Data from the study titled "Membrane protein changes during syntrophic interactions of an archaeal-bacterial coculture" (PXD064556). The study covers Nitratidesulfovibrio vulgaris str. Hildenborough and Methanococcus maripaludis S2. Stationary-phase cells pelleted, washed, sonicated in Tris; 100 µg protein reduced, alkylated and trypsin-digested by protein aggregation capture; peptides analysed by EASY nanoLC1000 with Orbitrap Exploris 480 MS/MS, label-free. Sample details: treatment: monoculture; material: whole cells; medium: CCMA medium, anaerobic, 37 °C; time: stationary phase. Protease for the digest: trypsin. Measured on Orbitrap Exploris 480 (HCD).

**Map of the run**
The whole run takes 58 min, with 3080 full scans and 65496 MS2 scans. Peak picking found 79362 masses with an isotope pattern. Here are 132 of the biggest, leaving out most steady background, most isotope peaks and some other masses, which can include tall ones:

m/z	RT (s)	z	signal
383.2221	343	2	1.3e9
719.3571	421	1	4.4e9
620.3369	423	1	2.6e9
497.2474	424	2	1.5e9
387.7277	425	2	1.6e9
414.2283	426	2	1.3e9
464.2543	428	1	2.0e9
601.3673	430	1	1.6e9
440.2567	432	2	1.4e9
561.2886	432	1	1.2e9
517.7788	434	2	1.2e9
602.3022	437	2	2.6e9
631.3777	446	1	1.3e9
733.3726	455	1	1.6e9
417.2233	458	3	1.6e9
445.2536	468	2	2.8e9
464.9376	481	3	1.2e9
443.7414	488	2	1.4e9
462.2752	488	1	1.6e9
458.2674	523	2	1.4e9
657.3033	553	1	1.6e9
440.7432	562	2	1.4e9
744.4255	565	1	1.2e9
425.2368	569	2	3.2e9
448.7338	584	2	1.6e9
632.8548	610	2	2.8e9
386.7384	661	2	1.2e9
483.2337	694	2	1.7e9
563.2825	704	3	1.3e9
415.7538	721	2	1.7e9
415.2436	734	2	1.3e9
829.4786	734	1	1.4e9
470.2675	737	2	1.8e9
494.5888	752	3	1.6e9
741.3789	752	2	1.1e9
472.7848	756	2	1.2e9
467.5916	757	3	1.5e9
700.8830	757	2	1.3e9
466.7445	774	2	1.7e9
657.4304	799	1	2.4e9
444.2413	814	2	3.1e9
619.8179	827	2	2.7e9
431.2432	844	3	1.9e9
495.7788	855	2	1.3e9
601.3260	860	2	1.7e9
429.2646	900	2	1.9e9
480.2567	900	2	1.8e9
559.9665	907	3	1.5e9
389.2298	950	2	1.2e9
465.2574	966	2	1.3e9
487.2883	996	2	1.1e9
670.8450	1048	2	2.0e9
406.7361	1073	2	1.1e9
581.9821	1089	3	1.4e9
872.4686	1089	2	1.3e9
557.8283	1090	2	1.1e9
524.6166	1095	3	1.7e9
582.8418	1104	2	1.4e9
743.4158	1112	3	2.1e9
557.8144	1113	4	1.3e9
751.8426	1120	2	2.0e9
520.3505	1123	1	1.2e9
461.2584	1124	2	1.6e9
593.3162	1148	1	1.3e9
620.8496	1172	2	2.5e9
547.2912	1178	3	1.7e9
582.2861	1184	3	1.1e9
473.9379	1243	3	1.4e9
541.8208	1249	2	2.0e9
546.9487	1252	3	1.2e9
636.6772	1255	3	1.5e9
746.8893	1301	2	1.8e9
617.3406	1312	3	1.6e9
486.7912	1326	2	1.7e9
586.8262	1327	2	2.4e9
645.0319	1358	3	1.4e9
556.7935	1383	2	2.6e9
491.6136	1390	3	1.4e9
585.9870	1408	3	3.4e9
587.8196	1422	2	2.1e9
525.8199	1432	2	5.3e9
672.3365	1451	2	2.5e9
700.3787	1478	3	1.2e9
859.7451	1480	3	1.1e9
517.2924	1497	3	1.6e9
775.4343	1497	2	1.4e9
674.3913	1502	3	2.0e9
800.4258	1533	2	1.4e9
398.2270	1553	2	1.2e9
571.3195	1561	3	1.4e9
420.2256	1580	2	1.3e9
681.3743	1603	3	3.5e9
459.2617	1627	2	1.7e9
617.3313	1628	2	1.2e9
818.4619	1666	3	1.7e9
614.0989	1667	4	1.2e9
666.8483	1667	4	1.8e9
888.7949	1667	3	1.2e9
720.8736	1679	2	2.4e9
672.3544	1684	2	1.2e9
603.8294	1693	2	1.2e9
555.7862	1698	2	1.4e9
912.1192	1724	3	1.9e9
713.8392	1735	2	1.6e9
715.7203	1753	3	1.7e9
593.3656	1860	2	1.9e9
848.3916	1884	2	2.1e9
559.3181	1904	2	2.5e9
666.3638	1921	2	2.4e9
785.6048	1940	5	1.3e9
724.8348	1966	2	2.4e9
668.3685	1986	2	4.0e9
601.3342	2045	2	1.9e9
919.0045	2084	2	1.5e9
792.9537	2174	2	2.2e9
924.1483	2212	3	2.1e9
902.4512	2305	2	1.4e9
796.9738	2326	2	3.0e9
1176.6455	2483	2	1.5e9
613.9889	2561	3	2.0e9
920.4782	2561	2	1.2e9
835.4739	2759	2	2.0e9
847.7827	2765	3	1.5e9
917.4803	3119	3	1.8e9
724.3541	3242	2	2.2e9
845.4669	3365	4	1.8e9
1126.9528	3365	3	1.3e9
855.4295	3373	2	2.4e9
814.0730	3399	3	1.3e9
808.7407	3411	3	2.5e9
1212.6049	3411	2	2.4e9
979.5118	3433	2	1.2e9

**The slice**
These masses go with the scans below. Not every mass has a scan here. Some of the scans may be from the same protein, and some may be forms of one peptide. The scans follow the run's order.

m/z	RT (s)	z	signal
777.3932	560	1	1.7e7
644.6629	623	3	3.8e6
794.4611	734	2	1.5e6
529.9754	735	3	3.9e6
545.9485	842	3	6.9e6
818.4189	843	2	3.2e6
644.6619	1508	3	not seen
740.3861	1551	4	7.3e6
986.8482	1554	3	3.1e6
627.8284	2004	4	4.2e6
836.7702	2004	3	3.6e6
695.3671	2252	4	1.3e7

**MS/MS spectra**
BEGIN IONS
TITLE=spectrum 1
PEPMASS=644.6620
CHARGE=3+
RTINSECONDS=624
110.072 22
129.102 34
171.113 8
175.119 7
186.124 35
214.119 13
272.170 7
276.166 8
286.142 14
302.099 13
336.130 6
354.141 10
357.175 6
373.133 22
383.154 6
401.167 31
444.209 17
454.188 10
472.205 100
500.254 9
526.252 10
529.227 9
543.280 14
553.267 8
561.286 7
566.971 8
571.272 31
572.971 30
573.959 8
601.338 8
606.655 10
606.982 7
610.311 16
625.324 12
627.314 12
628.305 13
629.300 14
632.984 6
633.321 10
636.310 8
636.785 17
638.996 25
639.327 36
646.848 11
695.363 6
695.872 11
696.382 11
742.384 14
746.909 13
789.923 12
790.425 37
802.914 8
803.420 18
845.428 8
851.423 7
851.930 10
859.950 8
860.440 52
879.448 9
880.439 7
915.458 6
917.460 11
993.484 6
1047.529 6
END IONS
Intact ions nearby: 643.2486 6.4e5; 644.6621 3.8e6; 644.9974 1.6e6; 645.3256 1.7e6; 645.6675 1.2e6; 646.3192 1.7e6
Possible peptides:
  NVNSQSEKKGQDLVETR, 0.90
Protein: Chromosome partition protein Smc (smc1, Q6LXF4)
Fragment matches: y1 175.119, a2 186.124, b2 214.119, y2 276.166, QDL internal 357.175, b8^2+ 444.209, prec-17^3+ 638.996, prec-17^3+ isotope 639.327, y12^2+ 695.363, y14^2+ 802.914, y15-17^2+ 851.423, y15-17^2+ isotope 851.930, y15^2+ 859.950, y7 860.440, b16^2+ 879.448, y8 917.460

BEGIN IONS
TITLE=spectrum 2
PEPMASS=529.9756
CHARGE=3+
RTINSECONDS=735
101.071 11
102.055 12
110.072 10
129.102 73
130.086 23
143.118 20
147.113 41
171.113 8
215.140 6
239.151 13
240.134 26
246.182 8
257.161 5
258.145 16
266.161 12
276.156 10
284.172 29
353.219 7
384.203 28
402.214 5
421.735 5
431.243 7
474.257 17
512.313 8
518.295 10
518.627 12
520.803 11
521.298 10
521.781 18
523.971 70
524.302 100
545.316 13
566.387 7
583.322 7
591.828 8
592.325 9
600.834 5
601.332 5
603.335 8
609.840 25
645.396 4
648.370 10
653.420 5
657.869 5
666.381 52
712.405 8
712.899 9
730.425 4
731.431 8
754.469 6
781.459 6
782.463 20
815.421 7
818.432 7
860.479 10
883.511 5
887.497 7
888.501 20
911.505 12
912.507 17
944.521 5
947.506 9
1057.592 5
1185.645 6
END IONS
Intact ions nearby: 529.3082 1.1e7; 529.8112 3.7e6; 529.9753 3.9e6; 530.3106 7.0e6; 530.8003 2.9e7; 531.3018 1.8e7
Possible peptides:
  QKIETIRTETLQK, 0.99
Protein: Chromosome partition protein Smc (smc1, Q6LXF4)
Fragment matches: a1 101.071, immonium E 102.055, y1-18 129.102, y1-17 130.086, y1 147.113, TI internal 215.140, b2-18 239.151, b2-17 240.134, b2 257.161, y2-17 258.145, b3-17 353.219, prec-18^3+ 523.971, prec-17^3+ 524.302, y9^2+ 545.316, b10-18^2+ 591.828, b10-17^2+ 592.325, b10^2+ 600.834, y10-17^2+ 601.332, y10^2+ 609.840, b11-18^2+ 648.370, y11-17^2+ 657.869, y11^2+ 666.381, b12-18^2+ 712.405, y12^2+ 730.425
Probable co-eluting peptide: LSEKLDEVK (2+), giving y2 246.182, y5 603.335, y6 731.431, b7 815.421, y7 860.479, y8 947.506

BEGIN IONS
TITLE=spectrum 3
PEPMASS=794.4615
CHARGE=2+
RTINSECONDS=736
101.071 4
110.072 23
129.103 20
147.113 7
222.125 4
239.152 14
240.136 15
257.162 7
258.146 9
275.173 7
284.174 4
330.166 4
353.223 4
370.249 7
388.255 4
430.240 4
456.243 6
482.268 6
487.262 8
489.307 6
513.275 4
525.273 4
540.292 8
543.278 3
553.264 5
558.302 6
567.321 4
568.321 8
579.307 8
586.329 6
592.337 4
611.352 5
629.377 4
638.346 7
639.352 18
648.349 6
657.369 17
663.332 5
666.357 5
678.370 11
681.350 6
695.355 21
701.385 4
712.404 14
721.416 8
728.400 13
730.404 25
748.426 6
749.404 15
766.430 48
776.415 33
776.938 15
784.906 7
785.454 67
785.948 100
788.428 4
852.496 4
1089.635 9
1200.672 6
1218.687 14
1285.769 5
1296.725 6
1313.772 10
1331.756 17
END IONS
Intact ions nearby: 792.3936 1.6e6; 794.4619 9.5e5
Possible peptides:
  QKIETIRTETLQK, 0.99
Protein: Chromosome partition protein Smc (smc1, Q6LXF4)
Fragment matches: a1 101.071, y1-18 129.103, y1 147.113, b2-18 239.152, b2-17 240.136, b2 257.162, y2-17 258.146, y2 275.173, b3-17 353.223, b3 370.249, y3 388.255, b4-17 482.268, y4 489.307, b11^2+ 657.369, y6-18 701.385, b12-18^2+ 712.404, b12^2+ 721.416, prec-18^2+ 785.454, prec-17^2+ 785.948, b7-17 852.496, y9 1089.635, b10 1200.672, y10 1218.687, b11-17 1296.725, b11 1313.772, y11 1331.756

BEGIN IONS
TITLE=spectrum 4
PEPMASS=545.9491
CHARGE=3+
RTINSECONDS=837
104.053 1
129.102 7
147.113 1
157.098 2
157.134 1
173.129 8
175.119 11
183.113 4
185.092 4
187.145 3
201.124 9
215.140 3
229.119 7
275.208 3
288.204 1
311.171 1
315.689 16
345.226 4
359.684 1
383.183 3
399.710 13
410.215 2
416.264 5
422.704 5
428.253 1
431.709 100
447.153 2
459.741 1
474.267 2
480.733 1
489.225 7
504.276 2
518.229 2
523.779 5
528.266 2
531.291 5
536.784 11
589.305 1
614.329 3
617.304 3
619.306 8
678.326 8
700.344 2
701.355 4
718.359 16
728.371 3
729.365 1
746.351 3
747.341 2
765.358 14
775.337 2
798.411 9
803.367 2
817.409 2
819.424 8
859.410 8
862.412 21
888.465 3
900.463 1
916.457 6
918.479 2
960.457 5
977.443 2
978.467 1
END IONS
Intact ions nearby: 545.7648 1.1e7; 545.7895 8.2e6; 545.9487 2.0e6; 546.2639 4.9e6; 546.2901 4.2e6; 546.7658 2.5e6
Possible peptides:
  SIKEMEVTVDNDKK, 0.99
Protein: Chromosome partition protein Smc (smc1, Q6LXF4)
Fragment matches: immonium M 104.053, y1-18 129.102, y1 147.113, a2 173.129, b2-18 183.113, b2 201.124, y2 275.208, y7^2+ 410.215, b8^2+ 459.741, y4 504.276, b5 589.305, y5 619.306, b6-18 700.344, y6-17 701.355, y12^2+ 718.359, b7 817.409, y7 819.424, y8 918.479
Probable co-eluting peptide: LDPSM[Oxidation]DGAIR (2+), giving y1 175.119, b2 229.119, y2 288.204, y4 416.264, y5 531.291, y6 678.326, y7 765.358, y8 862.412, y9 977.443

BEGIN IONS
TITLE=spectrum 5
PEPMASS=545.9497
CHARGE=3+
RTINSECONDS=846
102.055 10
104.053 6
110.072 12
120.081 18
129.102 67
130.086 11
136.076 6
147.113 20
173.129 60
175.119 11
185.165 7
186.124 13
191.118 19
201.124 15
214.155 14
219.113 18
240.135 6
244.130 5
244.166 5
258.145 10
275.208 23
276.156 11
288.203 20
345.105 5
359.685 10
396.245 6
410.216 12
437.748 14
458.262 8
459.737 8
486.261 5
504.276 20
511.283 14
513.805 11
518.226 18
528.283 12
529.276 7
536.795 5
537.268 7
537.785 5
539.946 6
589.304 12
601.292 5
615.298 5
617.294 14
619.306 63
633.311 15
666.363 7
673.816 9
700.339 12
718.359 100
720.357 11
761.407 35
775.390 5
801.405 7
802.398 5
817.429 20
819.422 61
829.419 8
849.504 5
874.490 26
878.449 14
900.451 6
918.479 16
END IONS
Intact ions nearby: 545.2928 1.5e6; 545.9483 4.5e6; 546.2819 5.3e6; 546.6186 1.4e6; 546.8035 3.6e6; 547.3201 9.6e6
The same precursor as scan 4 and at about the same time. The peaks in common include that scan's b8^2+, y1, y2, y4, y5, y7, y7^2+ and y12^2+.
Possible peptides:
  SIKEMEVTVDNDKK, 0.99
Protein: Chromosome partition protein Smc (smc1, Q6LXF4)
Fragment matches: immonium E 102.055, immonium M 104.053, y1-18 129.102, y1-17 130.086, y1 147.113, a2 173.129, b2 201.124, KE-18 internal 240.135, y4-17^2+ 244.130, KE internal 258.145, y2 275.208, DND internal 345.105, y7^2+ 410.216, b4 458.262, b8^2+ 459.737, y4 504.276, KEME internal 518.226, prec-18^3+ 539.946, b5 589.304, y5-18 601.292, b11-17^2+ 615.298, y5 619.306, b6-18 700.339, y12^2+ 718.359, y7-18 801.405, y7-17 802.398, y7 819.422, b8-18 900.451

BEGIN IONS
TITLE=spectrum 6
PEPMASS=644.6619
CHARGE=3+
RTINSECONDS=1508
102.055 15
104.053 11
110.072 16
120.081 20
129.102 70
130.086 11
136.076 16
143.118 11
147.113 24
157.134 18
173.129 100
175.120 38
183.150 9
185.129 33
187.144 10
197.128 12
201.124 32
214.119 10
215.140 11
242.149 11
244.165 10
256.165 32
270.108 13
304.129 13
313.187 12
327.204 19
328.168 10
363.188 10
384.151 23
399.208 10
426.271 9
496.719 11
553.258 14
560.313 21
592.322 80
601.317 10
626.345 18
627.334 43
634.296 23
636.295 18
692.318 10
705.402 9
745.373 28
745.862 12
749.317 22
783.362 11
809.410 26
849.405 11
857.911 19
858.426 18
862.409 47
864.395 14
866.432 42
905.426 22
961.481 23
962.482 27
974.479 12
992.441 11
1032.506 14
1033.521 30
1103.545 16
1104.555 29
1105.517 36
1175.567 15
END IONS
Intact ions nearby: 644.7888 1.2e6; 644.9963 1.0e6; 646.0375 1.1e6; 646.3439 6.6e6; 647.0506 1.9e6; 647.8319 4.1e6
Possible peptides:
  SLNGALDDLKNVNSQSEK, 0.90
Protein: Chromosome partition protein Smc (smc1, Q6LXF4)
Fragment matches: immonium E 102.055, y1-18 129.102, y1-17 130.086, y1 147.113, a2 173.129, b2 201.124, GAL internal 242.149, y3 363.188, y6 692.318, y13^2+ 745.373, y15^2+ 809.410, y16-17^2+ 857.911, y16^2+ 866.432, y8 905.426, y9 1033.521

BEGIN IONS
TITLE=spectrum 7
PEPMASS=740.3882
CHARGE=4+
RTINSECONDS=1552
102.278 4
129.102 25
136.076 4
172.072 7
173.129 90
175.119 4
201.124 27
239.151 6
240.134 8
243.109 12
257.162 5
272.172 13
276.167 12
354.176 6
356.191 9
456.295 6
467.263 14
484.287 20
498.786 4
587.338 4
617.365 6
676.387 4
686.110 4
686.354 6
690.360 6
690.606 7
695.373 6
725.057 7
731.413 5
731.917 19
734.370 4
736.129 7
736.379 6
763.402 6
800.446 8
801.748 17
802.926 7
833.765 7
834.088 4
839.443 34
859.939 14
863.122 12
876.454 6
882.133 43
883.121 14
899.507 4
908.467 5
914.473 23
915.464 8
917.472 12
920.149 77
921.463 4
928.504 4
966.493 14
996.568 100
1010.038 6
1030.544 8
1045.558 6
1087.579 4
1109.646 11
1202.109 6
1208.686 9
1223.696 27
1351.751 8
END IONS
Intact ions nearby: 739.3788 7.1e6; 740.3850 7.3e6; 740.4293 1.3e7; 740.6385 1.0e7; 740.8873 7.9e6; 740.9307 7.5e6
Against scan 1, the neutral mass is about 1026.56 Da heavier. The peaks in common include scan 1's y1, y2, y8, y12^2+, y14^2+ and y15^2+.
Possible peptides:
  SLNGALDDLKNVNSQSEKKGQDLVETR, 0.99
Protein: Chromosome partition protein Smc (smc1, Q6LXF4)
Fragment matches: NG internal 172.072, a2 173.129, y1 175.119, b2 201.124, NGA internal 243.109, y2 276.167, b4-18 354.176, LNGA internal 356.191, y10^2+ 587.338, y5 617.365, y12-18^2+ 686.354, y25^4+ 690.360, y25^4+ isotope 690.606, y12^2+ 695.373, y19^3+ 725.057, prec-17^4+ 736.129, prec-17^4+ isotope 736.379, y20^3+ 763.402, y21^3+ 801.748, y14^2+ 802.926, y22^3+ 839.443, y15^2+ 859.939, y23^3+ 863.122, y24^3+ 882.133, y8 917.472, y25^3+ 920.149, y17^2+ 966.493, y18^2+ 1030.544, y9 1045.558, y21^2+ 1202.109
Probable co-eluting peptide: KQNLPVANMIVPR (2+), giving b2 257.162, y2 272.172, b4 484.287, y7 800.446, y9 996.568, y10 1109.646, b11 1208.686, y11 1223.696, y12 1351.751

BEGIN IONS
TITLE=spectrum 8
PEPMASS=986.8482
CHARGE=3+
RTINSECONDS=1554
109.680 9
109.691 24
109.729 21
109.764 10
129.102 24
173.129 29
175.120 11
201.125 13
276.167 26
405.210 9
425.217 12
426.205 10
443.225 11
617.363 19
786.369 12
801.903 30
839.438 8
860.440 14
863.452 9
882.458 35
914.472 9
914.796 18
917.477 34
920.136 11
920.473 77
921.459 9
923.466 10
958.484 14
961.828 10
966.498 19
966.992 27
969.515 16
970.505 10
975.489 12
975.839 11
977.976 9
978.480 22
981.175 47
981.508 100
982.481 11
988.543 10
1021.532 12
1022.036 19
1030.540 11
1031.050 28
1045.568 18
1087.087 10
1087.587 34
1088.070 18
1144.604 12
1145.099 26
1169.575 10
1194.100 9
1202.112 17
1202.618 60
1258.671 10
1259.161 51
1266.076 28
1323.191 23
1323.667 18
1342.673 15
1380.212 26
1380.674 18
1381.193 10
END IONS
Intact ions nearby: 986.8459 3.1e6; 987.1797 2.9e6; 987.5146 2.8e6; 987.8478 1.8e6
The same neutral mass as scan 7, at another charge and at about the same time. Recurring here: scan 7's y2, y5, y8, y9, y17^2+, y18^2+, y21^2+ and y25^3+.
Possible peptides:
  SLNGALDDLKNVNSQSEKKGQDLVETR, 0.99
Protein: Chromosome partition protein Smc (smc1, Q6LXF4)
Fragment matches: a2 173.129, y1 175.120, b2 201.125, y2 276.167, y3 405.210, b5-18 425.217, b5-17 426.205, b5 443.225, y5 617.363, b8 786.369, y7 860.440, y8 917.477, y25^3+ 920.136, y17^2+ 966.498, y17^2+ isotope 966.992, prec-17^3+ 981.175, prec-17^3+ isotope 981.508, b19^2+ 1021.532, y18-17^2+ 1022.036, y18^2+ 1030.540, y9 1045.568, y19^2+ 1087.087, y20^2+ 1144.604, y20^2+ isotope 1145.099, y21^2+ 1202.112, y22^2+ 1258.671

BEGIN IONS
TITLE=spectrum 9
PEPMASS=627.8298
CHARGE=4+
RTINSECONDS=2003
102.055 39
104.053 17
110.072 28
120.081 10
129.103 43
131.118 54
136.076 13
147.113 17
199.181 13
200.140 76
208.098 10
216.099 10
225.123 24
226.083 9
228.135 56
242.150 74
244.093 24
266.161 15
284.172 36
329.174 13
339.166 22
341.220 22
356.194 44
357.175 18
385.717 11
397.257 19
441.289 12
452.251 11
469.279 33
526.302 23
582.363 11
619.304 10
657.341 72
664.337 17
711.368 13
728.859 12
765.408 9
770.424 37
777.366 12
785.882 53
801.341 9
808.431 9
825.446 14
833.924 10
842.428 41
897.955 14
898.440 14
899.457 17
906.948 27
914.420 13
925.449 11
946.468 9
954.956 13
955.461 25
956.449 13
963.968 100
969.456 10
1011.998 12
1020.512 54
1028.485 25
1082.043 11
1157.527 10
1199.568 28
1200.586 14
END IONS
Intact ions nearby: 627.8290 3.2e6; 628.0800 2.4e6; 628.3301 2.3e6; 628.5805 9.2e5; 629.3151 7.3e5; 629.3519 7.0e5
Possible peptides:
  LQNLINELNEKGNEEIMELHK, 0.99
Protein: Chromosome partition protein Smc (smc1, Q6LXF4)
Fragment matches: immonium E 102.055, immonium M 104.053, immonium H 110.072, y1-18 129.103, y1 147.113, NL-28 internal 200.140, NE-28 internal 216.099, b2-17 225.123, NE-18 internal 226.083, NL internal 228.135, b2 242.150, NE internal 244.093, y2-18 266.161, y2 284.172, y5^2+ 329.174, b3-17 339.166, NLI internal 341.220, b3 356.194, INE internal 357.175, y6^2+ 385.717, y3 397.257, b4-17 452.251, b4 469.279, y4 526.302, b5 582.363, y5 657.341, y11^2+ 664.337, y12^2+ 728.859, y6 770.424, y13-17^2+ 777.366, y13^2+ 785.882, b7-17 808.431, b7 825.446, y14^2+ 842.428, y15-17^2+ 898.440, y7 899.457, y15^2+ 906.948, y16-18^2+ 954.956, y16-17^2+ 955.461, y16^2+ 963.968, y17-17^2+ 1011.998, y17^2+ 1020.512, y10 1199.568

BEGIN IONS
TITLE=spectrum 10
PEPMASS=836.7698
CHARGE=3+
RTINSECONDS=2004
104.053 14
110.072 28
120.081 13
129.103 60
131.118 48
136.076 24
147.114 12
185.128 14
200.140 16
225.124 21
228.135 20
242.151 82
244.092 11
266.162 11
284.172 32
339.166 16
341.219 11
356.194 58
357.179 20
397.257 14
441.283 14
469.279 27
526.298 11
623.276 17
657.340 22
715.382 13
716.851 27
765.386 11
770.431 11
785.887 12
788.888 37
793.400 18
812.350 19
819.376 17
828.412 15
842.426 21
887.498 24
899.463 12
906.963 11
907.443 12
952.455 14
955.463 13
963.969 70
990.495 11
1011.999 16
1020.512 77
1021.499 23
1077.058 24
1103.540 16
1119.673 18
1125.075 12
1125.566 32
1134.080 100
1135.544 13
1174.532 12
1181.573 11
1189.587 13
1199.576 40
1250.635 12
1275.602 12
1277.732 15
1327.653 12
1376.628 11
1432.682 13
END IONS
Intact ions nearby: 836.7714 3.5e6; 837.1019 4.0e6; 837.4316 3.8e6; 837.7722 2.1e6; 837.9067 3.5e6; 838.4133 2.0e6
Same neutral mass as scan 9, in a different charge state and at about the same time. Recurring here: scan 9's y5, y6, y7, y10, y13^2+, y14^2+, y16^2+ and y17^2+.
Possible peptides:
  LQNLINELNEKGNEEIMELHK, 0.99
Protein: Chromosome partition protein Smc (smc1, Q6LXF4)
Fragment matches: immonium M 104.053, immonium H 110.072, y1-18 129.103, y1 147.114, NL-28 internal 200.140, b2-17 225.124, NL internal 228.135, b2 242.151, NE internal 244.092, y2-18 266.162, y2 284.172, b3-17 339.166, NLI internal 341.219, b3 356.194, INE internal 357.179, y3 397.257, a4 441.283, b4 469.279, y4 526.298, y5 657.340, y6 770.431, y13^2+ 785.887, y14^2+ 842.426, y7 899.463, y16-17^2+ 955.463, y16^2+ 963.969, y17-17^2+ 1011.999, y17^2+ 1020.512, y18^2+ 1077.058, y19-18^2+ 1125.075, y19-17^2+ 1125.566, y19^2+ 1134.080, y20-17^2+ 1189.587, y10 1199.576, y11 1327.653

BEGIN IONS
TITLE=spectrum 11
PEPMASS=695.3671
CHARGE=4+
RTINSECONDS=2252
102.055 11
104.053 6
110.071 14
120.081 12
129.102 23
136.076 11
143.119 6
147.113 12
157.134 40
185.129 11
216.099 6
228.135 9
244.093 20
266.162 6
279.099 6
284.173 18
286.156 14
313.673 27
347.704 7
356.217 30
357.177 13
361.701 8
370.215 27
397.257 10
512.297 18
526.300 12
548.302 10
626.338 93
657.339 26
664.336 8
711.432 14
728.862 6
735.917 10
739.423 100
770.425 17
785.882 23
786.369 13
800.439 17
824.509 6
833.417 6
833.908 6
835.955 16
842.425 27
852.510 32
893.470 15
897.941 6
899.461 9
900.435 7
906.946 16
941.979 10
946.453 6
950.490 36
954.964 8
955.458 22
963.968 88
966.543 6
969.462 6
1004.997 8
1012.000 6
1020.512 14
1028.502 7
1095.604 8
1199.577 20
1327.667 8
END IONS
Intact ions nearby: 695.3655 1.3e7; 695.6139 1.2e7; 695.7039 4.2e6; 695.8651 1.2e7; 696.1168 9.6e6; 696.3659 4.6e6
Compared with scan 9, the neutral mass is about 270.15 Da heavier. Recurring here: scan 9's y10, y11^2+, y12^2+, y13^2+, y14^2+, y15^2+, y16^2+ and y17^2+. Moved by the same mass: scan 9's b2 to 512.297 (b4 here), b3 to 626.338 (b5 here), b4 to 739.423 (b6 here), b5 to 852.510 (b7 here), b7 to 1095.604 (b9 here).
Possible peptides:
  NRLQNLINELNEKGNEEIMELHK, 0.99
Protein: Chromosome partition protein Smc (smc1, Q6LXF4)
Fragment matches: immonium E 102.055, immonium M 104.053, immonium H 110.071, y1-18 129.102, y1 147.113, NE-28 internal 216.099, NL internal 228.135, NE internal 244.093, y2-18 266.162, y2 284.173, b5^2+ 313.673, INE internal 357.177, b6-17^2+ 361.701, b6^2+ 370.215, y3 397.257, b4 512.297, y4 526.300, b9^2+ 548.302, b5 626.338, y5 657.339, y11^2+ 664.336, a6 711.432, y12^2+ 728.862, b6 739.423, y6 770.425, y13^2+ 785.882, a7 824.509, y14-18^2+ 833.417, y14-17^2+ 833.908, y14^2+ 842.425, b7 852.510, y15-18^2+ 897.941, y7 899.461, y15^2+ 906.946, y16-18^2+ 954.964, y16-17^2+ 955.458, y16^2+ 963.968, b8 966.543, y17-17^2+ 1012.000, y17^2+ 1020.512, y8 1028.502, b9 1095.604, y10 1199.577, y11 1327.667

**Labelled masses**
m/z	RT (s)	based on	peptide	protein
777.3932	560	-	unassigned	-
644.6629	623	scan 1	NVNSQSEKKGQDLVETR	smc1
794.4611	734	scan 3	QKIETIRTETLQK	smc1
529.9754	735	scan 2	QKIETIRTETLQK	smc1
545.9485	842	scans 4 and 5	SIKEMEVTVDNDKK	smc1
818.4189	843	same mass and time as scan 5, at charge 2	SIKEMEVTVDNDKK	smc1
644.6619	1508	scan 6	SLNGALDDLKNVNSQSEK	smc1
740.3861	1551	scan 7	SLNGALDDLKNVNSQSEKKGQDLVETR	smc1
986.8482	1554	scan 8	SLNGALDDLKNVNSQSEKKGQDLVETR	smc1
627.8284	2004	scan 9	LQNLINELNEKGNEEIMELHK	smc1
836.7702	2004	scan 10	LQNLINELNEKGNEEIMELHK	smc1
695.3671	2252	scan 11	NRLQNLINELNEKGNEEIMELHK	smc1

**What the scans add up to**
- Scans 1, 2, 3, 4, 5, 6, 7, 8, 9, 10 and 11: 7 peptides of Chromosome partition protein Smc (smc1, Q6LXF4). These scans cover residues 292-368 of its 1189 residues.